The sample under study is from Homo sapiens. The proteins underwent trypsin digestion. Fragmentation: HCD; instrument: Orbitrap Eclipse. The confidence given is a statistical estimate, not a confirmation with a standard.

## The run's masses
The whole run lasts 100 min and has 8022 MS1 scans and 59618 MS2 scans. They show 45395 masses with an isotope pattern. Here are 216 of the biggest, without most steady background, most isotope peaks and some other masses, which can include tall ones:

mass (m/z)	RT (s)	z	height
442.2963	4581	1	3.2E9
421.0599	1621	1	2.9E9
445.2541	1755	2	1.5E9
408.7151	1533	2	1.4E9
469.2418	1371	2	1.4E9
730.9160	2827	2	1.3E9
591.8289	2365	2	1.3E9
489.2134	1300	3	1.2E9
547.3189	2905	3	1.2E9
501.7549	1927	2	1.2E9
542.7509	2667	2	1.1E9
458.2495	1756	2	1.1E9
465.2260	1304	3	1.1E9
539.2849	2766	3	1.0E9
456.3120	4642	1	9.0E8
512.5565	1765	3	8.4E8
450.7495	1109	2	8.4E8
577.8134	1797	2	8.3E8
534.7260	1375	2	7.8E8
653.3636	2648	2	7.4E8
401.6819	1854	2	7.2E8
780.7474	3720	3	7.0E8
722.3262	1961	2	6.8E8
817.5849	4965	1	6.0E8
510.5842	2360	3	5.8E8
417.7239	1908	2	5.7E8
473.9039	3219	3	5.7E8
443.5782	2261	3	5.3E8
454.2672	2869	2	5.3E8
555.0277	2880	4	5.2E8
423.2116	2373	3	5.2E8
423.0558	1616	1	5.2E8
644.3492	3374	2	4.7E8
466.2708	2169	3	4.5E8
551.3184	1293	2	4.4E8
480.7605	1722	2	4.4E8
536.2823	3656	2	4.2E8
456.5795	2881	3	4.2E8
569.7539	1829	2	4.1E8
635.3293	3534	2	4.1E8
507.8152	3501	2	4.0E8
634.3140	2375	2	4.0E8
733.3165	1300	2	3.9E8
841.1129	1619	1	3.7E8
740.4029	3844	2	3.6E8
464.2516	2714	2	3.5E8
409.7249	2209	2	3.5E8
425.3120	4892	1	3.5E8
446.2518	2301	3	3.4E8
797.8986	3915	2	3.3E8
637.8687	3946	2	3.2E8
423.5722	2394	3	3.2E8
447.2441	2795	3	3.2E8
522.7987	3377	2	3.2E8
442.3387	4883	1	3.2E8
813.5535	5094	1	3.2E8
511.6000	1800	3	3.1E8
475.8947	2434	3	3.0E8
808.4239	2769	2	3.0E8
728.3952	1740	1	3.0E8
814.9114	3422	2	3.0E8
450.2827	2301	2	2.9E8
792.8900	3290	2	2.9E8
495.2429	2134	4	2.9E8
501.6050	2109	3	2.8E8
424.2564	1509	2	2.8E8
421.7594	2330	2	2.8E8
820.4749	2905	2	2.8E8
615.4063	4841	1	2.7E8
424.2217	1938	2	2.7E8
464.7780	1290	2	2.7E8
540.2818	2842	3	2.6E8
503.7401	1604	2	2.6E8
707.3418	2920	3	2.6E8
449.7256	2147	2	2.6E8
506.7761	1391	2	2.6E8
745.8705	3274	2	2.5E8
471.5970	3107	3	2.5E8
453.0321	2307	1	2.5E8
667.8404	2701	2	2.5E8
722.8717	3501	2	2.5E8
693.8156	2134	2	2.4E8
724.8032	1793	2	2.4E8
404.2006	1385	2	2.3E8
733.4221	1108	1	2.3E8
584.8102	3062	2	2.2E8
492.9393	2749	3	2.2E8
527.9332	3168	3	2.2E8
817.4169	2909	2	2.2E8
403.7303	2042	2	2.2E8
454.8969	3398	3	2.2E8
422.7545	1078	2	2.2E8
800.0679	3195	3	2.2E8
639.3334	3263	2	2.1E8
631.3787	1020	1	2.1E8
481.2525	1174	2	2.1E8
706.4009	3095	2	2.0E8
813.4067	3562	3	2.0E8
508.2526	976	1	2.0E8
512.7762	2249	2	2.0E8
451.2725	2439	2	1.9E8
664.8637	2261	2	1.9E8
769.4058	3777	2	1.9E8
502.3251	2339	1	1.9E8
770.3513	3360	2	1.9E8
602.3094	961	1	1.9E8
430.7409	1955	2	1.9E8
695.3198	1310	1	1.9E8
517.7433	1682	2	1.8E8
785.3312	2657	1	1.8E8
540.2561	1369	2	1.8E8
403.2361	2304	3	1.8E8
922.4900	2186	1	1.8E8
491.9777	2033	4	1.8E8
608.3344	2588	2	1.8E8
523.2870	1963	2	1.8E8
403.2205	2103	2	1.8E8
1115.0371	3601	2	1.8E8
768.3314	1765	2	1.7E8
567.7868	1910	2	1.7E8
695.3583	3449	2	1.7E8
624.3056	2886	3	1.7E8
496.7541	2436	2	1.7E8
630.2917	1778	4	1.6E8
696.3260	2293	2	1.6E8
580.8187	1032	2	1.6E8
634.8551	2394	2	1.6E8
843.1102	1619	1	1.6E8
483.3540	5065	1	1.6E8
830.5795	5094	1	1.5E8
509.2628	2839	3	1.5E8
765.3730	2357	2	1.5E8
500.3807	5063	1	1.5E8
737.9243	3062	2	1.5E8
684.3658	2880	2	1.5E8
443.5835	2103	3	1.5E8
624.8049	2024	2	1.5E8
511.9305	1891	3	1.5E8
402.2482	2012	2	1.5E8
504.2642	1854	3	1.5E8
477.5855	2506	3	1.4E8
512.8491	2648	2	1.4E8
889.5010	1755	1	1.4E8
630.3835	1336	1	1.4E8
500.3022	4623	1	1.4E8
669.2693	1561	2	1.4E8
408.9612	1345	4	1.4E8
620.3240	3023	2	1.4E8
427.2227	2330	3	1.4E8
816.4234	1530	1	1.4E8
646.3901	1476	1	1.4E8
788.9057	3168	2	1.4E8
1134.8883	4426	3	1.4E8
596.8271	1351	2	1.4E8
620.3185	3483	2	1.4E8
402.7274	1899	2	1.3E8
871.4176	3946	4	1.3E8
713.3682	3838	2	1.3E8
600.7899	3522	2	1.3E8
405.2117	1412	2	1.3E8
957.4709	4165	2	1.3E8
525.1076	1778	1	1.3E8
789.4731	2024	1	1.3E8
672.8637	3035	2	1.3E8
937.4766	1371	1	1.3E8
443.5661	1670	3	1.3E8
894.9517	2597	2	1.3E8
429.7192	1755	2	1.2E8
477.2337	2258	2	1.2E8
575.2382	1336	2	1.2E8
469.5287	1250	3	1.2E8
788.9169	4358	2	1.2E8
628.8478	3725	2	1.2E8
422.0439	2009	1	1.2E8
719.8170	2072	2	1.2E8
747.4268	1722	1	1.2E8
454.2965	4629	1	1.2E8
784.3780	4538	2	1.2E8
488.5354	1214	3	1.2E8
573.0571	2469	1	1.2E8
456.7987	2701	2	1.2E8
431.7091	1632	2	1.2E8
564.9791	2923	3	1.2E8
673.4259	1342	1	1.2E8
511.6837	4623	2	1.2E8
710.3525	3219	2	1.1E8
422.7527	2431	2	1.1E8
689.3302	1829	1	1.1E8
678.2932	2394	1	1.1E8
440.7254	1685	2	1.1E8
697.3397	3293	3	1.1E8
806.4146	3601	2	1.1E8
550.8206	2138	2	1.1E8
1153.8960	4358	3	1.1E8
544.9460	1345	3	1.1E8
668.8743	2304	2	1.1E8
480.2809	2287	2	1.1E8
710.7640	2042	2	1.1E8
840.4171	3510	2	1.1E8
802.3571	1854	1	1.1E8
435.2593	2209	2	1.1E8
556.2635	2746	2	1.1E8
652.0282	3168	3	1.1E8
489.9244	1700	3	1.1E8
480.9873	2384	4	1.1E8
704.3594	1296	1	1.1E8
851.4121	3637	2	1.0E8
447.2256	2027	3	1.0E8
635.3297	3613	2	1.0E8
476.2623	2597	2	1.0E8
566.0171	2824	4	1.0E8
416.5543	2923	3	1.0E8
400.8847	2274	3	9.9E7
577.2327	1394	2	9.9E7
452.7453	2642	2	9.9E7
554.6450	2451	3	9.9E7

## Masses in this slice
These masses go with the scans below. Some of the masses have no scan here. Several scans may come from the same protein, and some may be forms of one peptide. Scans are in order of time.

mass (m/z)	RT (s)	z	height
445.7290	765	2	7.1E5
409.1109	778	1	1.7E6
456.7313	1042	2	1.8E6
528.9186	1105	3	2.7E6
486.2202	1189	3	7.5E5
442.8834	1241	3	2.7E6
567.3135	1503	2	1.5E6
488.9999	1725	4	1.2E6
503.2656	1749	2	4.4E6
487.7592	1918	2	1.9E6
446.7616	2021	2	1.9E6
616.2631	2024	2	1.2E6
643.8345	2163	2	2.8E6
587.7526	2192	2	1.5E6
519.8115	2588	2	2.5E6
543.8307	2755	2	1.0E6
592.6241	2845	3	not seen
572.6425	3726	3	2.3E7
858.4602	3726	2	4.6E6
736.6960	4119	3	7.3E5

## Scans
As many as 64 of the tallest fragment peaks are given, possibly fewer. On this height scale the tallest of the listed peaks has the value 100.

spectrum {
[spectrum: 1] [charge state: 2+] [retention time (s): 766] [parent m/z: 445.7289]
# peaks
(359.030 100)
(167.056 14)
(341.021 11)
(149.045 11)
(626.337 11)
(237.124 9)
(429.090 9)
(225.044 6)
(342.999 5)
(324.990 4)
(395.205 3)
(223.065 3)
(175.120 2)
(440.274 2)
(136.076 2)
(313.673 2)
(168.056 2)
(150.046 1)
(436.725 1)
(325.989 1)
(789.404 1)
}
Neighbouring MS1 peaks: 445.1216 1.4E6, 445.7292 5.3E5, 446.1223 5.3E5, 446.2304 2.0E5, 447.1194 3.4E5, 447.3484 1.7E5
Best candidate: TYGEHKR
Est. probability: 0.99
From: N-acetylneuraminate-9-phosphate synthase (NANS, Q9NR45)
Peaks accounted for: y1 = 175.120; y3 = 440.274; y5 = 626.337; y5^2 = 313.673; y6 = 789.404; y6^2 = 395.205; a2 = 237.124; p-18^2 = 436.725; imm. Y = 136.076

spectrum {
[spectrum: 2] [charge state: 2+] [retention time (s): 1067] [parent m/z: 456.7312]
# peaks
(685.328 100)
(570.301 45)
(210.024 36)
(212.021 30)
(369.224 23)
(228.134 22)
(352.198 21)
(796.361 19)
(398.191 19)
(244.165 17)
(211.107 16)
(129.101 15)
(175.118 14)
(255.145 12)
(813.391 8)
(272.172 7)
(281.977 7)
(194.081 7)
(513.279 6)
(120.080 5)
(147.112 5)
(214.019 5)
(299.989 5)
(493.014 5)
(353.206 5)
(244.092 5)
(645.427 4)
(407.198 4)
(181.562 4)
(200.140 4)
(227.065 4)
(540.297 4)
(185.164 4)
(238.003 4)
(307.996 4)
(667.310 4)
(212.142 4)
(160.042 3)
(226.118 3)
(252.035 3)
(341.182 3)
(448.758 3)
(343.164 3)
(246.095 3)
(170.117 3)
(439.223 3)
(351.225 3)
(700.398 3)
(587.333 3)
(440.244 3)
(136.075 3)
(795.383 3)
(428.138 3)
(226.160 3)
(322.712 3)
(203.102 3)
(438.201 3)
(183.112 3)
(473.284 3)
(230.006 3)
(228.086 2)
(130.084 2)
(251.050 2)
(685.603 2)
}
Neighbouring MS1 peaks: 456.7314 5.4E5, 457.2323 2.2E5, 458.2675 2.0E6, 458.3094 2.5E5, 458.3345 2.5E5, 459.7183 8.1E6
Best candidate: VQDGGSPPR
Est. probability: 0.99
From: Protocadherin-1 (PCDH1, Q08174) (or a close relative)
Peaks accounted for: y1 = 175.118; y2 = 272.172; y3 = 369.224; y5 = 513.279; y6 = 570.301; y7 = 685.328; y8 = 813.391; y8^2 = 407.198; b2 = 228.134; b3 = 343.164; y2-17 = 255.145; y3-17 = 352.198; y4-17 = 439.223; y7-18 = 667.310; y8-18 = 795.383; y8-17 = 796.361; y8-18^2 = 398.191; b2-17 = 211.107; a2 = 200.140; internal QD = 244.092

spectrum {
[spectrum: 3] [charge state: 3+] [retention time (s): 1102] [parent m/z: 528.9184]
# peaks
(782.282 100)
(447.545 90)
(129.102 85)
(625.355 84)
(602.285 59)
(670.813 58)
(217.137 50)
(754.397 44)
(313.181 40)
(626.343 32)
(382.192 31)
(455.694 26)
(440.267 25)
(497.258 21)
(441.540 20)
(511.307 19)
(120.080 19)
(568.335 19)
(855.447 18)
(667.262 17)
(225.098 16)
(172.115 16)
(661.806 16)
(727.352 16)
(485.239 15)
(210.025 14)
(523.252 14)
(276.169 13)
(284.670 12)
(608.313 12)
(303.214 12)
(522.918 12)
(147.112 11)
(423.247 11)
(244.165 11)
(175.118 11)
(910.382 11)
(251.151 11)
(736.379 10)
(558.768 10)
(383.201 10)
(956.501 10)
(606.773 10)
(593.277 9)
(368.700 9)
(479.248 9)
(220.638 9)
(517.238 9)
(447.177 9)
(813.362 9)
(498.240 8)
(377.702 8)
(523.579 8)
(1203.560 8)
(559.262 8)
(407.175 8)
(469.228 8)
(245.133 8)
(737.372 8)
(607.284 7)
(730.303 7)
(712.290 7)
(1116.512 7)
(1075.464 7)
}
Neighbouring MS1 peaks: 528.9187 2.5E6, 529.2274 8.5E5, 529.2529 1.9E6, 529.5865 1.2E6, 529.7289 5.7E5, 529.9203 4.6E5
Best candidate: MLHAC[Carbamidomethyl]TSEGSAHRK
Est. probability: 0.98
From: Hepatocyte growth factor activator serine protease (HGFAC, Q04756)
Peaks accounted for: y1 = 147.112; y2 = 303.214; y3 = 440.267; y3^2 = 220.638; y4 = 511.307; y11 = 1203.560; y11^2 = 602.285; y12^2 = 670.813; y12^3 = 447.545; y13^2 = 727.352; y13^3 = 485.239; b2 = 245.133; b3 = 382.192; y1-18 = 129.102; y3-17 = 423.247; y11-18^2 = 593.277; y12-18^2 = 661.806; a2 = 217.137; p-18^3 = 522.918; p-17^3 = 523.252

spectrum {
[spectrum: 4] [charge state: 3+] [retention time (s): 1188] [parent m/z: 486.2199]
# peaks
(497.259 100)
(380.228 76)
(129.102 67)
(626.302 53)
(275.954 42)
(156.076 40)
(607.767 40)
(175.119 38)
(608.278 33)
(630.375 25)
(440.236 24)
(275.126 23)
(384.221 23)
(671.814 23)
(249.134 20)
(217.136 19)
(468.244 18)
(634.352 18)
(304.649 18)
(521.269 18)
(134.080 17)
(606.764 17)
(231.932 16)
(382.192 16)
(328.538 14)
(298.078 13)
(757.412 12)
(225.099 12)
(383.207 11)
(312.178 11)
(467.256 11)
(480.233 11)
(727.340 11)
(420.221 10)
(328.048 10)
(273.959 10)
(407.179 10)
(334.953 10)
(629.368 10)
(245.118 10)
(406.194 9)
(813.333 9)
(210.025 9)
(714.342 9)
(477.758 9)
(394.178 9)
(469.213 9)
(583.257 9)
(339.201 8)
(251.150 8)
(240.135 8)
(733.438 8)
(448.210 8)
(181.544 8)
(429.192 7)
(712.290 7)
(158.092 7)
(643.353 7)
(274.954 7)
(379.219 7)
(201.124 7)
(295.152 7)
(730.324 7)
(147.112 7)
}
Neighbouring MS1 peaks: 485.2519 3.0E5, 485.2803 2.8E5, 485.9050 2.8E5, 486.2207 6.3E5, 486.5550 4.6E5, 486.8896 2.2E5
Relative to scan 3, this peptide measures about 128.10 Da lighter. Recurring here: that scan's b3. Shifted by that mass, divided by the ion's charge: that scan's y2 to 175.119 (y1 here), y3 to 312.178 (y2 here), y12^2 to 606.764 (y11^2 here).
Best candidate: MLHAC[Carbamidomethyl]TSEGSAHR
Est. probability: 0.90
From: Hepatocyte growth factor activator serine protease (HGFAC, Q04756)
Peaks accounted for: y1 = 175.119; y2 = 312.178; y11^2 = 606.764; b3 = 382.192; y1-17 = 158.092; y2-17 = 295.152; a2 = 217.136

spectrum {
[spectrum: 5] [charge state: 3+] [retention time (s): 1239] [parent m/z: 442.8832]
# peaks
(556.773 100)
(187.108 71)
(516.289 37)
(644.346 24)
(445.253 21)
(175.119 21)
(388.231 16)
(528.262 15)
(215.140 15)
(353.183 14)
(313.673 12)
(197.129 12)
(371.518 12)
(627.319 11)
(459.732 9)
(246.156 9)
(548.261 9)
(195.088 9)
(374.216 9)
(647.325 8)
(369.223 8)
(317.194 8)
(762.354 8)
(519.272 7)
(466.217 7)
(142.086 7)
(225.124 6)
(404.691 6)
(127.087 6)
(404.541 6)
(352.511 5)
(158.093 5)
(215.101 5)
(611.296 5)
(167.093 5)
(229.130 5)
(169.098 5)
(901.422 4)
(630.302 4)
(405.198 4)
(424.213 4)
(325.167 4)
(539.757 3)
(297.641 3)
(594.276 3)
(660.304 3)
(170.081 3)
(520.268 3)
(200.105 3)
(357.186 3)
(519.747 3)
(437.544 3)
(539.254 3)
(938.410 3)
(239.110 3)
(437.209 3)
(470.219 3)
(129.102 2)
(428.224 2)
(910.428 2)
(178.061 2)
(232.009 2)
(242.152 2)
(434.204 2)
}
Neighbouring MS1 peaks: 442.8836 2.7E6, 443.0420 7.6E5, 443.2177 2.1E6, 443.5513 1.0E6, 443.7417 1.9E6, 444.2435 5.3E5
Best candidate: DVGHRDQMAAAR
Est. probability: 0.99
From: Catenin alpha-1 (CTNNA1, P35221)
Peaks accounted for: y1 = 175.119; y2 = 246.156; y3 = 317.194; y4 = 388.231; y5 = 519.272; y6 = 647.325; y7 = 762.354; y8^2 = 459.732; y9^2 = 528.262; y9^3 = 352.511; y10^2 = 556.773; y10^3 = 371.518; y11^3 = 404.541; b2 = 215.101; b7^2 = 404.691; y1-17 = 158.093; y2-17 = 229.130; y6-17 = 630.302; y9-17^2 = 519.747; b5-17 = 548.261; a2 = 187.108; p-17^3 = 437.209; internal GH-28 = 167.093; internal GH = 195.088; internal GHRD = 466.217; p-17^3 iso1 = 437.544
Likely also present: ELQAAQAR (2+), giving y3 = 374.216; y4 = 445.253; y5 = 516.289; y6 = 644.346

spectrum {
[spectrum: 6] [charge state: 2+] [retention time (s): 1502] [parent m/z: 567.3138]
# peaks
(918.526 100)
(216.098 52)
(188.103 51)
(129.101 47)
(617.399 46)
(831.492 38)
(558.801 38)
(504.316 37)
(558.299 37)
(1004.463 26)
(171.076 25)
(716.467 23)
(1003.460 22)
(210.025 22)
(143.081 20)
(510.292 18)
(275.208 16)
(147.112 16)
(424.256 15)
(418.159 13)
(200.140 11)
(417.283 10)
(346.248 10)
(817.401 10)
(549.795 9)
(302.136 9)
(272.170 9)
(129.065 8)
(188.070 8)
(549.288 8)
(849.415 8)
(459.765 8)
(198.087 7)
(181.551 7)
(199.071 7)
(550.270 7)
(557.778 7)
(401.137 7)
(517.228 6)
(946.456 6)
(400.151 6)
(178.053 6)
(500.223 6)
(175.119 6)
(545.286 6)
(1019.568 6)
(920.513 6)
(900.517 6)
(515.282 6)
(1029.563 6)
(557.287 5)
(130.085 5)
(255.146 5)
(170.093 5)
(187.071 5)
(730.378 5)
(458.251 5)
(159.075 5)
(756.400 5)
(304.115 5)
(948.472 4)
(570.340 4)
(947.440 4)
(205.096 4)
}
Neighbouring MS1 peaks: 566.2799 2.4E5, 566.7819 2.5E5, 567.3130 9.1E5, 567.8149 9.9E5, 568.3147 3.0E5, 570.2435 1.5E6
Best candidate: NTSDVISAAKK
Est. probability: 0.99
From: Catenin alpha-1 (CTNNA1, P35221)
Peaks accounted for: y1 = 147.112; y2 = 275.208; y3 = 346.248; y4 = 417.283; y5 = 504.316; y6 = 617.399; y7 = 716.467; y8 = 831.492; y9 = 918.526; y9^2 = 459.765; y10 = 1019.568; y10^2 = 510.292; b2 = 216.098; b4 = 418.159; b5 = 517.228; y1-18 = 129.101; y1-17 = 130.085; y9-18 = 900.517; b2-18 = 198.087; b2-17 = 199.071; b4-18 = 400.151; b4-17 = 401.137; a2 = 188.103; p-18^2 = 558.299; p-17^2 = 558.801; internal AA = 143.081; internal SA = 159.075; internal AK = 200.140; internal SDV = 302.136; internal TSD = 304.115
Likely also present: KGESGQSWPR (2+), giving y1 = 175.119; y2 = 272.170; y3 = 458.251; y4 = 545.286; y7 = 817.401; y9 = 1003.460

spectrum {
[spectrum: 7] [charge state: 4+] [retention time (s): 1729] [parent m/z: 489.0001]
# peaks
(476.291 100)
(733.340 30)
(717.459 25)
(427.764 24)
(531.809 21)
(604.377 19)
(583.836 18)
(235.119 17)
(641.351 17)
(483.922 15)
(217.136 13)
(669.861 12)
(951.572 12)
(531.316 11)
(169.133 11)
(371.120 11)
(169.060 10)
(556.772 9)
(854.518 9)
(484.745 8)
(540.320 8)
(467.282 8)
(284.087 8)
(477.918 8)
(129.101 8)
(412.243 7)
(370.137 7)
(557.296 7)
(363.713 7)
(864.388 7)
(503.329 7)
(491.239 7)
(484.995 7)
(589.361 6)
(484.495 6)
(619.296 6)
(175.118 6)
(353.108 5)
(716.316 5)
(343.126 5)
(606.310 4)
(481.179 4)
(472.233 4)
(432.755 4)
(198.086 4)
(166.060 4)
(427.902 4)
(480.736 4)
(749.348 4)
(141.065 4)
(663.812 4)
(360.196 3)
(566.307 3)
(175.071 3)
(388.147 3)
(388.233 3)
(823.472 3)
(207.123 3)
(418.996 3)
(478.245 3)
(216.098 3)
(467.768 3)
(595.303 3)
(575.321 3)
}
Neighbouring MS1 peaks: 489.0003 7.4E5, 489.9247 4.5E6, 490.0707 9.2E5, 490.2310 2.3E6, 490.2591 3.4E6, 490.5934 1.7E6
Relative to scan 5, this peptide measures about 626.34 Da heavier. Recurring here: scan 5's y1, y4 and y10^2.
Best candidate: QQELKDVGHRDQMAAAR
Est. probability: 0.90
From: Catenin alpha-1 (CTNNA1, P35221)
Peaks accounted for: y1 = 175.118; y4 = 388.233; y10^2 = 556.772; y11^2 = 606.310; y12^2 = 663.812; p-18^4 = 484.495; p-17^4 = 484.745; p-17^4 iso1 = 484.995

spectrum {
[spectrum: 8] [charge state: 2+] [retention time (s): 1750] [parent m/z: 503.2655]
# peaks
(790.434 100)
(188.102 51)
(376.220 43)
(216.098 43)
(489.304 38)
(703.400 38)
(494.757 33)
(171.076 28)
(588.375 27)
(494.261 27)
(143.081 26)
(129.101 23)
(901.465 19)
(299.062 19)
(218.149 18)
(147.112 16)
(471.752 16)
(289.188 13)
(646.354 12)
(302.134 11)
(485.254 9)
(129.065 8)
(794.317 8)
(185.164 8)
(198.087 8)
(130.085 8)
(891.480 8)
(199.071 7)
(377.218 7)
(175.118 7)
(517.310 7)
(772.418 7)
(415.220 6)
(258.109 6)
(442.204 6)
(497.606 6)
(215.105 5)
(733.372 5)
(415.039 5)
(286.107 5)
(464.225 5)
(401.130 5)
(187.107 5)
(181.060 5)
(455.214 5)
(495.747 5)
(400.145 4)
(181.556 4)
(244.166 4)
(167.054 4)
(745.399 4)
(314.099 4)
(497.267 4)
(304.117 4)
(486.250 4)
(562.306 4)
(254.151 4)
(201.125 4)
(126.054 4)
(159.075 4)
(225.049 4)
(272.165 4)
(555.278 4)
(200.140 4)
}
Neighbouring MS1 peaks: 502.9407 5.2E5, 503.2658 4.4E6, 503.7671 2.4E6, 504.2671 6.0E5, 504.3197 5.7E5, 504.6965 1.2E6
Compared with scan 6, the neutral mass is about 128.10 Da lighter. Shared peaks include scan 6's b2 and y1. Shifted by that mass: scan 6's y3 to 218.149 (y2 here), y4 to 289.188 (y3 here), y5 to 376.220 (y4 here), y6 to 489.304 (y5 here), y7 to 588.375 (y6 here).
Best candidate: NTSDVISAAK
Est. probability: 0.99
From: Catenin alpha-1 (CTNNA1, P35221)
Peaks accounted for: y1 = 147.112; y2 = 218.149; y3 = 289.188; y4 = 376.220; y5 = 489.304; y6 = 588.375; y7 = 703.400; y8 = 790.434; y9 = 891.480; b2 = 216.098; y1-18 = 129.101; y1-17 = 130.085; y2-18 = 200.140; y2-17 = 201.125; y3-17 = 272.165; y8-18 = 772.418; b2-18 = 198.087; b2-17 = 199.071; b3-17 = 286.107; b4-18 = 400.145; b4-17 = 401.130; a2 = 188.102; p-18^2 = 494.261; p-17^2 = 494.757; internal AA = 143.081; internal SA = 159.075; internal DV-28 = 187.107; internal DV = 215.105; internal SDV = 302.134; internal TSD = 304.117; internal SDVI = 415.220

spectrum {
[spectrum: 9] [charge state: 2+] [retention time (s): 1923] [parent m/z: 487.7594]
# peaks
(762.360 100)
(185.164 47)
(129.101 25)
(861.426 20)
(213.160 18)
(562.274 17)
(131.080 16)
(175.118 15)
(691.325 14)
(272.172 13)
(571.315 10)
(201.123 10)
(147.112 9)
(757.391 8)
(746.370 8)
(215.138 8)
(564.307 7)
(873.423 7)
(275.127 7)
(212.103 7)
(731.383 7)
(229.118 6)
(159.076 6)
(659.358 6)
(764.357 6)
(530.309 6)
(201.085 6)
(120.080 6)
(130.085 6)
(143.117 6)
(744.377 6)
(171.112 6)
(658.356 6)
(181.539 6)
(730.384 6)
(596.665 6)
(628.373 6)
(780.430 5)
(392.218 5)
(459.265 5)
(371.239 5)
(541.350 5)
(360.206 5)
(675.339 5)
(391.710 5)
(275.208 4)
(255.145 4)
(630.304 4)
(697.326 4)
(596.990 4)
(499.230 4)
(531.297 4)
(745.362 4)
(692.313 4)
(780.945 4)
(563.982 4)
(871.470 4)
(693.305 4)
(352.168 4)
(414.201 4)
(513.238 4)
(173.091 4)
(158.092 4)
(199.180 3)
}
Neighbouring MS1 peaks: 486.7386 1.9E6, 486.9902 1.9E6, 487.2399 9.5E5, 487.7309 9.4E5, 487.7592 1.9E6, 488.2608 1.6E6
Best candidate: IVAECNAVR
Est. probability: 0.99
From: Catenin alpha-1 (CTNNA1, P35221) (or a close relative)
Peaks accounted for: y1 = 175.118; y4 = 459.265; y5 = 562.274; y6 = 691.325; y7 = 762.360; y8 = 861.426; b2 = 213.160; y1-17 = 158.092; a2 = 185.164; internal VA-28 = 143.117; internal VA = 171.112; internal AE-28 = 173.091; internal AE = 201.085

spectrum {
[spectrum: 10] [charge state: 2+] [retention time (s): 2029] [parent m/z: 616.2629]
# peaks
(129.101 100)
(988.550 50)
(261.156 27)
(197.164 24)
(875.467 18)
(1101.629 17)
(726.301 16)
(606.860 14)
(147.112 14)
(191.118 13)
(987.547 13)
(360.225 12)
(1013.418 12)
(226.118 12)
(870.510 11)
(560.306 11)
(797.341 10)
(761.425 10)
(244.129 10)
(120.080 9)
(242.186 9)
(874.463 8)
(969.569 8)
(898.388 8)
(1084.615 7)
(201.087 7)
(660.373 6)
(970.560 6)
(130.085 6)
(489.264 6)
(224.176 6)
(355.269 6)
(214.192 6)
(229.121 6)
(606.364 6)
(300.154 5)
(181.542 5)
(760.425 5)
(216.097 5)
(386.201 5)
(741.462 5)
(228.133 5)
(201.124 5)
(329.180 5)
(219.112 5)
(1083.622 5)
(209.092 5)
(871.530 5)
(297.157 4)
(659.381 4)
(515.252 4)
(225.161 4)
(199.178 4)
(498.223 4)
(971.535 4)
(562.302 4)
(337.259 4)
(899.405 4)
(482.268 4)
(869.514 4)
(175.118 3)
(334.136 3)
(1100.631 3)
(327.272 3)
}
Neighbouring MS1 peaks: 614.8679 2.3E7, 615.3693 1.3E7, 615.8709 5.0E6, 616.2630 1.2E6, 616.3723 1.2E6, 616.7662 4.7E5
Best candidate: AFDTAGNGYC[Carbamidomethyl]R
Est. probability: 0.90
From: Fatty acid synthase (FASN, P49327)
Peaks accounted for: y1 = 175.118; y3 = 498.223; y6 = 726.301; y7 = 797.341; y8 = 898.388; y9 = 1013.418; b2 = 219.112; b3 = 334.136; a2 = 191.118; imm. F = 120.080

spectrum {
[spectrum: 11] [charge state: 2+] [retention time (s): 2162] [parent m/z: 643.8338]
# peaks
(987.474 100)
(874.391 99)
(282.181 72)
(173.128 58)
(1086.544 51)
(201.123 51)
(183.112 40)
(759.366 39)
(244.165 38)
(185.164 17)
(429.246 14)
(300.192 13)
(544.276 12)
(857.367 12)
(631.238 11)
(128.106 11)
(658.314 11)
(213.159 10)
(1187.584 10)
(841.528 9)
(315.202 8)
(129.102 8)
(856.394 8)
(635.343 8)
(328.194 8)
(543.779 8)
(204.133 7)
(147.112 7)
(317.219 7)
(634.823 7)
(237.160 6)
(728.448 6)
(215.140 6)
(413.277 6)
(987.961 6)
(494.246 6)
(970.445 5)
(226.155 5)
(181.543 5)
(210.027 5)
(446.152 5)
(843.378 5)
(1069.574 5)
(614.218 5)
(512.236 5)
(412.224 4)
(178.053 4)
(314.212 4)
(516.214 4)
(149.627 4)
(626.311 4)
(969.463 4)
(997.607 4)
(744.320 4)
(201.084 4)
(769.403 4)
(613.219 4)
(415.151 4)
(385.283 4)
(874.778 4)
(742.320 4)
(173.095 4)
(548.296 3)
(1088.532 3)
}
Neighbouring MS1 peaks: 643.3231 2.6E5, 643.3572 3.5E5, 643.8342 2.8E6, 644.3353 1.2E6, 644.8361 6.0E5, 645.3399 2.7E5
Best candidate: VTVLDTNDNAPK
Est. probability: 0.99
From: Protocadherin-1 (PCDH1, Q08174)
Peaks accounted for: y1 = 147.112; y2 = 244.165; y3 = 315.202; y4 = 429.246; y5 = 544.276; y6 = 658.314; y7 = 759.366; y8 = 874.391; y9 = 987.474; y9^2 = 494.246; y10 = 1086.544; y10^2 = 543.779; y11 = 1187.584; b2 = 201.123; b3 = 300.192; b4 = 413.277; y1-18 = 129.102; y2-18 = 226.155; y4-17 = 412.224; y8-18 = 856.394; y8-17 = 857.367; y9-18 = 969.463; y9-17 = 970.445; b2-18 = 183.112; b3-18 = 282.181; a2 = 173.128; a4 = 385.283; p-18^2 = 634.823; internal VL-28 = 185.164; internal VL = 213.159; internal DTND = 446.152

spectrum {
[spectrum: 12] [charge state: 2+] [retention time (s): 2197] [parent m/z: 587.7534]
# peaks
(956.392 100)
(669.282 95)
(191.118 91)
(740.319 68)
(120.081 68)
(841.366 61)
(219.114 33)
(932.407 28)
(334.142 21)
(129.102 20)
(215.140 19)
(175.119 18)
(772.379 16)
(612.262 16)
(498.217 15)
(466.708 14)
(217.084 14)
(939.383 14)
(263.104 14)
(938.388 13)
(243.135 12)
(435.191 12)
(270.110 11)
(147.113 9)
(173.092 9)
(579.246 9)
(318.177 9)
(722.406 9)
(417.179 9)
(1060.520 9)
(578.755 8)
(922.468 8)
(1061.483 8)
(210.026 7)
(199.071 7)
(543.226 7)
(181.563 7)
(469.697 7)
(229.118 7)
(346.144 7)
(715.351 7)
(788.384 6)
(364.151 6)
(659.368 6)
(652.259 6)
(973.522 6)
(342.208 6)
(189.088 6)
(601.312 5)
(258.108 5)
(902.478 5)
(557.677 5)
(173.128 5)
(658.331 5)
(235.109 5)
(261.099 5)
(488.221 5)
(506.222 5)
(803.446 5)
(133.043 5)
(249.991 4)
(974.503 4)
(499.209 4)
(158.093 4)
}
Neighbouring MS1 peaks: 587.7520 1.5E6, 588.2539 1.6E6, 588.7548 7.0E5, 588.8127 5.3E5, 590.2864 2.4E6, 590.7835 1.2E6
Compared with scan 10, this peptide measures about 57.02 Da lighter. The peaks in common include that scan's b2, b3 and y1. Shifted by that mass: scan 10's y6 to 669.282, y7 to 740.319, y8 to 841.366, y9 to 956.392.
Best candidate: AFDTAGNGYCR
Est. probability: 0.99
From: Fatty acid synthase (FASN, P49327)
Peaks accounted for: y1 = 175.119; y4 = 498.217; y5 = 612.262; y6 = 669.282; y7 = 740.319; y8 = 841.366; y9 = 956.392; b2 = 219.114; b3 = 334.142; b4 = 435.191; b5 = 506.222; y1-17 = 158.093; y2-17 = 261.099; y6-17 = 652.259; y9-18 = 938.388; y9-17 = 939.383; y9-18^2 = 469.697; y10-18^2 = 543.226; b4-18 = 417.179; b5-18 = 488.221; a2 = 191.118; p-18^2 = 578.755; p-17^2 = 579.246; internal TA = 173.092; internal DT-28 = 189.088; internal DT-18 = 199.071; internal DT = 217.084; internal FD-28 = 235.109; internal FD = 263.104; internal FDT-18 = 346.144; internal FDT = 364.151; imm. F = 120.081

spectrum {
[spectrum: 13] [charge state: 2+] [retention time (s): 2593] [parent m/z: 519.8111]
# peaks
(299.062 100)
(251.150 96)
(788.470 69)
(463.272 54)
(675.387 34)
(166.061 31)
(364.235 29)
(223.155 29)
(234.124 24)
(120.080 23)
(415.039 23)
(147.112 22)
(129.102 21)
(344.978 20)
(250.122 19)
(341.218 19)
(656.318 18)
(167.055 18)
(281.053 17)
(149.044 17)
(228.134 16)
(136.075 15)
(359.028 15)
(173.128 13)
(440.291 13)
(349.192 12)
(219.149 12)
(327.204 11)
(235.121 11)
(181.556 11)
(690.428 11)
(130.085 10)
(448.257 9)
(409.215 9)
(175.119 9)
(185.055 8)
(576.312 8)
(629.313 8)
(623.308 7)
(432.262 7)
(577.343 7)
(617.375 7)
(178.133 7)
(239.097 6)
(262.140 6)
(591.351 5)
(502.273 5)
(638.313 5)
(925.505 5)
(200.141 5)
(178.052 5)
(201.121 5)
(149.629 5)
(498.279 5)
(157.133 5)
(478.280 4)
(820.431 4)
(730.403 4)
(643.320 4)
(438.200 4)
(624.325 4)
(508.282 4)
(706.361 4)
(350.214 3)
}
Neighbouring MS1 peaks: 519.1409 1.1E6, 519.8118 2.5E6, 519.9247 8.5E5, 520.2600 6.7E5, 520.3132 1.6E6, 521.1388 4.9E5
Best candidate: LHIVQVVCK
Est. probability: 0.99
From: Chloride intracellular channel protein 1 (CLIC1, O00299)
Peaks accounted for: y1 = 147.112; y2 = 250.122; y3 = 349.192; y4 = 448.257; y5 = 576.312; y6 = 675.387; y7 = 788.470; y8^2 = 463.272; b2 = 251.150; b3 = 364.235; b6 = 690.428; y1-18 = 129.102; y1-17 = 130.085; a2 = 223.155; internal VQ-28 = 200.141; internal VQ = 228.134; internal VQV = 327.204; internal IVQ = 341.218; internal HIVQ = 478.280

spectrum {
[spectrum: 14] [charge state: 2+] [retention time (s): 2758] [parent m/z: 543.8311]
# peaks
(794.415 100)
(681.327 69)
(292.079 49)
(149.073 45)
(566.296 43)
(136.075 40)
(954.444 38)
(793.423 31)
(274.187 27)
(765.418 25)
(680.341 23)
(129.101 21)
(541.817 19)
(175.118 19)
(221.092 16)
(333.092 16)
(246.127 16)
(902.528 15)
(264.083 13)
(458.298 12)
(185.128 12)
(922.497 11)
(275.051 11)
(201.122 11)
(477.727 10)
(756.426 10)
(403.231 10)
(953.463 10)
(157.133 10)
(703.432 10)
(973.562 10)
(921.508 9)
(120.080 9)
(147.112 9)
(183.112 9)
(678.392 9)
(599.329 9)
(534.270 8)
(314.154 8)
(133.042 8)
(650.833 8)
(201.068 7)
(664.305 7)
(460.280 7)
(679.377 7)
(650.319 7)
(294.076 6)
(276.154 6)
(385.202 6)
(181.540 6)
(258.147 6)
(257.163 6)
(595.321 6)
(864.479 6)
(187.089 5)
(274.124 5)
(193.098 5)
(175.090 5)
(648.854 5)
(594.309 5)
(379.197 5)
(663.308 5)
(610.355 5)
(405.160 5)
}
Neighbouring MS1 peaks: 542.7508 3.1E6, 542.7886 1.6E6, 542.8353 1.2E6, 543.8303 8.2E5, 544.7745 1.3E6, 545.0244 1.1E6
Best candidate: IAAQTLLGTAK
Est. probability: 0.55
From: Pyrroline-5-carboxylate reductase 3 (PYCR3, Q53H96), if the peptide is right
Peaks accounted for: y1 = 147.112; y7 = 703.432; y9 = 902.528; y10 = 973.562; b2 = 185.128; y1-18 = 129.101; y2-17 = 201.122; a2 = 157.133

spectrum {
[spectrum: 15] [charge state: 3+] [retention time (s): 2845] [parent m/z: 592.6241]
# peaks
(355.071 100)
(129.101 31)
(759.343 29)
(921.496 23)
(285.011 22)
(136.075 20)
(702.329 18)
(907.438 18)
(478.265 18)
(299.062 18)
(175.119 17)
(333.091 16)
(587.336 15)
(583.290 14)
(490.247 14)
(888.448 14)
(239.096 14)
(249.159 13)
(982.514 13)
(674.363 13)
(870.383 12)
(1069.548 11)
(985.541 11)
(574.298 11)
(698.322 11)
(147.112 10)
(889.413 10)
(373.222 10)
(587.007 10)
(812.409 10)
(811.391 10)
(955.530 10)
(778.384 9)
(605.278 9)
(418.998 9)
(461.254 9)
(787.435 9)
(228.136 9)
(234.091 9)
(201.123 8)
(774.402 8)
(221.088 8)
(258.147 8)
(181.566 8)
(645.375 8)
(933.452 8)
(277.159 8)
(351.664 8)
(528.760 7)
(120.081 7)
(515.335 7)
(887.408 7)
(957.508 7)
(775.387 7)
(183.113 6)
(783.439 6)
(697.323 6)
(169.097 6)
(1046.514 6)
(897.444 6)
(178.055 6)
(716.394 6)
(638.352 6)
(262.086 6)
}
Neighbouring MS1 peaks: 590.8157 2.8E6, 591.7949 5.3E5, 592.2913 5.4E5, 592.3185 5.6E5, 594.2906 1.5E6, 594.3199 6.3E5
Best candidate: LFREQVDQGPDWER picked at isotope +1
Est. probability: 0.99
From: Bone morphogenetic protein 4 (BMP4, P12644)
Peaks accounted for: y1 = 175.119; y3 = 490.247; y4 = 605.278; y5 = 702.329; y5^2 = 351.664; y6 = 759.343; y7 = 887.408; b5 = 674.363; b7 = 888.448; y7-17 = 870.383; b9-17^2 = 528.760; imm. F = 120.081

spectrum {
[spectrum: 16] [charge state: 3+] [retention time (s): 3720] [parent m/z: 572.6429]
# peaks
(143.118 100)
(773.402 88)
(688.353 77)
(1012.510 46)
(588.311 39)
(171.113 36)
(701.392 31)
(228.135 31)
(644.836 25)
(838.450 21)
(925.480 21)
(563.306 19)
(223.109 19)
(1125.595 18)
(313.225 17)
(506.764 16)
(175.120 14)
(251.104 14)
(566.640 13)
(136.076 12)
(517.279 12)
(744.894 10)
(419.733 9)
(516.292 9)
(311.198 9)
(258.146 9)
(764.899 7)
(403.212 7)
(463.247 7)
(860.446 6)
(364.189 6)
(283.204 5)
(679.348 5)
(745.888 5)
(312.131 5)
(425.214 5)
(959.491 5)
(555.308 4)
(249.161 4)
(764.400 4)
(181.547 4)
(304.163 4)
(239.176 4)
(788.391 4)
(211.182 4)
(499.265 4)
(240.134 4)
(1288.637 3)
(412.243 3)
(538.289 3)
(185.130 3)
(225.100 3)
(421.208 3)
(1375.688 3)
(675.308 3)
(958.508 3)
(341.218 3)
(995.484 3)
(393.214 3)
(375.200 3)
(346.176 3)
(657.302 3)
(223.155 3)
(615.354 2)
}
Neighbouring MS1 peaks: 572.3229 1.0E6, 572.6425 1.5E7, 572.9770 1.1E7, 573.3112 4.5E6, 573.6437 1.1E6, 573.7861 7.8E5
Best candidate: GLGLSYLSSHIANVER
Est. probability: 0.99
From: Gelsolin (GSN, P06396)
Peaks accounted for: y1 = 175.120; y2 = 304.163; y4 = 517.279; y5 = 588.311; y6 = 701.392; y7 = 838.450; y7^2 = 419.733; y8 = 925.480; y8^2 = 463.247; y9 = 1012.510; y9^2 = 506.764; y10 = 1125.595; y10^2 = 563.306; y11^2 = 644.836; y12 = 1375.688; y12^2 = 688.353; y13^2 = 744.894; y14^2 = 773.402; b2 = 171.113; b3 = 228.135; b4 = 341.218; y4-18 = 499.265; y9-17 = 995.484; y12-18^2 = 679.348; y14-18^2 = 764.400; y14-17^2 = 764.899; b9-18 = 860.446; a2 = 143.118; a4 = 313.225; p-18^3 = 566.640; internal IA = 185.130; internal SY-28 = 223.109; internal SH = 225.100; internal GLS-18 = 240.134; internal SY = 251.104; internal GLS = 258.146; internal SSH = 312.131; internal LSY-18 = 346.176; internal LSY = 364.189; internal GLSY = 421.208; internal LSSH = 425.214; imm. Y = 136.076

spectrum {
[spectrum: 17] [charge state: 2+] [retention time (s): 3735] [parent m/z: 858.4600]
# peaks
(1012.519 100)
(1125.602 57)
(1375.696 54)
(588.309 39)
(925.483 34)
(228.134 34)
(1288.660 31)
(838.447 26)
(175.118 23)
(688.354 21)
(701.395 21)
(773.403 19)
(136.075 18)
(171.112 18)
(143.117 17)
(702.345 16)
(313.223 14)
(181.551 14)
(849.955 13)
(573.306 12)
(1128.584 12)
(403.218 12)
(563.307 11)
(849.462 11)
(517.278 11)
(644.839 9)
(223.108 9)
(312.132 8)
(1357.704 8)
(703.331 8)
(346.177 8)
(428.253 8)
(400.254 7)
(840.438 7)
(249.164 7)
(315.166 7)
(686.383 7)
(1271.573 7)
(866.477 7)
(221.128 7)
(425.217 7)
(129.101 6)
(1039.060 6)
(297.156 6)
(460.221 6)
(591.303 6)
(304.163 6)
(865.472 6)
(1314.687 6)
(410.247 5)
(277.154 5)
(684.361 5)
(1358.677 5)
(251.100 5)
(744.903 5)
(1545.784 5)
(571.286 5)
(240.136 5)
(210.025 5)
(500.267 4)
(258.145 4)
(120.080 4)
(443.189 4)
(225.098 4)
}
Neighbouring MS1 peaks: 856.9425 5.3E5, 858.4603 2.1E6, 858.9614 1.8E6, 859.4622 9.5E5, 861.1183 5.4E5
The same neutral mass as scan 16, in a different charge state and at about the same time. Shared peaks include that scan's y9, y10, y10^2, y11^2, y12, y12^2, y13^2 and y14^2.
Best candidate: GLGLSYLSSHIANVER
Est. probability: 0.99
From: Gelsolin (GSN, P06396)
Peaks accounted for: y1 = 175.118; y2 = 304.163; y4 = 517.278; y5 = 588.309; y6 = 701.395; y7 = 838.447; y8 = 925.483; y9 = 1012.519; y10 = 1125.602; y10^2 = 563.307; y11 = 1288.660; y11^2 = 644.839; y12 = 1375.696; y12^2 = 688.354; y13^2 = 744.903; y14 = 1545.784; y14^2 = 773.403; b2 = 171.112; b3 = 228.134; b5 = 428.253; b6 = 591.303; b11 = 1128.584; y5-17 = 571.286; y6-17 = 684.361; y12-18 = 1357.704; y12-17 = 1358.677; b5-18 = 410.247; b6-18 = 573.306; b7-18 = 686.383; a2 = 143.117; a5 = 400.254; p-18^2 = 849.462; p-17^2 = 849.955; internal SY-28 = 223.108; internal SH = 225.098; internal GLS-18 = 240.136; internal SY = 251.100; internal GLS = 258.145; internal YL = 277.154; internal SSH = 312.132; internal LSSH = 425.217; imm. Y = 136.075

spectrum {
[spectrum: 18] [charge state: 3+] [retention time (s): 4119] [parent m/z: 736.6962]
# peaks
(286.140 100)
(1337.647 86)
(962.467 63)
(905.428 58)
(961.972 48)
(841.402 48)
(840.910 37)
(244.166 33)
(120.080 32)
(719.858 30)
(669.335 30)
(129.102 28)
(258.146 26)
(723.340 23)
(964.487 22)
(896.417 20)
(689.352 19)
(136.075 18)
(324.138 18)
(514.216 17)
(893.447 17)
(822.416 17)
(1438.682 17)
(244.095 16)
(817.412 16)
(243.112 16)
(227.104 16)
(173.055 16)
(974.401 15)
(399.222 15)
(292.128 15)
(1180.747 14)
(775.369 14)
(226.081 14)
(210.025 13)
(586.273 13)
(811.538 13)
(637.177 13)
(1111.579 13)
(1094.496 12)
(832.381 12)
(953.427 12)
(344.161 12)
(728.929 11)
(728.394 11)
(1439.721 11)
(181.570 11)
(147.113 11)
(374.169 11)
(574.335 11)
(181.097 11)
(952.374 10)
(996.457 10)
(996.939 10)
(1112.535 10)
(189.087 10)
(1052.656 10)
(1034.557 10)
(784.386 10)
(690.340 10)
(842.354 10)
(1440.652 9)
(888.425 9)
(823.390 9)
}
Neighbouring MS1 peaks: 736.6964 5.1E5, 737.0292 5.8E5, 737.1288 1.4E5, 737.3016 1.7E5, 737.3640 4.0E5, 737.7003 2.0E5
Best candidate: DGLLENQTPEFFQDVCKPK
Est. probability: 0.99
From: Fatty acid synthase (FASN, P49327)
Peaks accounted for: y1 = 147.113; y2 = 244.166; y5 = 574.335; y6 = 689.352; y7 = 817.412; y8 = 964.487; y9 = 1111.579; y11 = 1337.647; y11^2 = 669.335; y12 = 1438.682; y12^2 = 719.858; y14^2 = 840.910; y15^2 = 905.428; y16^2 = 961.972; b2 = 173.055; b3 = 286.140; b4 = 399.222; y1-18 = 129.102; y13-17^2 = 775.369; y14-17^2 = 832.381; y15-18^2 = 896.417; a3 = 258.146; internal EN-18 = 226.081; internal PE = 227.104; internal EN = 244.095; internal PEF = 374.169; imm. F = 120.080; y16^2 iso1 = 962.467

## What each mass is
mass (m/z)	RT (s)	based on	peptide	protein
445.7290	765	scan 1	TYGEHKR	NANS
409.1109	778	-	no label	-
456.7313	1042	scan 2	VQDGGSPPR	PCDH1 (or a close relative)
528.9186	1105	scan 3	MLHAC[Carbamidomethyl]TSEGSAHRK	HGFAC
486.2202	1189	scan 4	MLHAC[Carbamidomethyl]TSEGSAHR	HGFAC
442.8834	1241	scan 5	DVGHRDQMAAAR	CTNNA1
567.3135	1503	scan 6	NTSDVISAAKK	CTNNA1
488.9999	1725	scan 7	QQELKDVGHRDQMAAAR	CTNNA1
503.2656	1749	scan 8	NTSDVISAAK	CTNNA1
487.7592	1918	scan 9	IVAECNAVR	CTNNA1 (or a close relative)
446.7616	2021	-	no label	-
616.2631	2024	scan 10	AFDTAGNGYC[Carbamidomethyl]R	FASN
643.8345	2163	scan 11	VTVLDTNDNAPK	PCDH1
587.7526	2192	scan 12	AFDTAGNGYCR	FASN
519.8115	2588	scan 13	LHIVQVVCK	CLIC1
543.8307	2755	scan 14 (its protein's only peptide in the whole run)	IAAQTLLGTAK (uncertain)	PYCR3, if the peptide is right (rests on one peptide)
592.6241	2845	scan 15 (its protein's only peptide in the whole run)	LFREQVDQGPDWER picked at isotope +1	BMP4 (rests on one peptide)
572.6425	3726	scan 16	GLGLSYLSSHIANVER	GSN
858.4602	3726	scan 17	GLGLSYLSSHIANVER	GSN
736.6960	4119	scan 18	DGLLENQTPEFFQDVCKPK	FASN

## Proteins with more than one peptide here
- Scans 2 and 11: 2 peptides of Protocadherin-1 (PCDH1, Q08174). These scans cover residues 252-260 and 268-279 of its 1060 residues. 1 of the peptides could also come from a close relative.
- Scans 3 and 4: 2 peptides of Hepatocyte growth factor activator serine protease (HGFAC, Q04756). These scans cover residues 118-131 of its 655 residues.
- Scans 5, 6, 7, 8 and 9: 5 peptides of Catenin alpha-1 (CTNNA1, P35221). These scans cover residues 195-211, 333-341 and 738-748 of its 906 residues. 1 of the peptides could also come from a close relative.
- Scans 10, 12 and 18: 2 peptides of Fatty acid synthase (FASN, P49327). These scans cover residues 214-224 and 1977-1995 of its 2511 residues.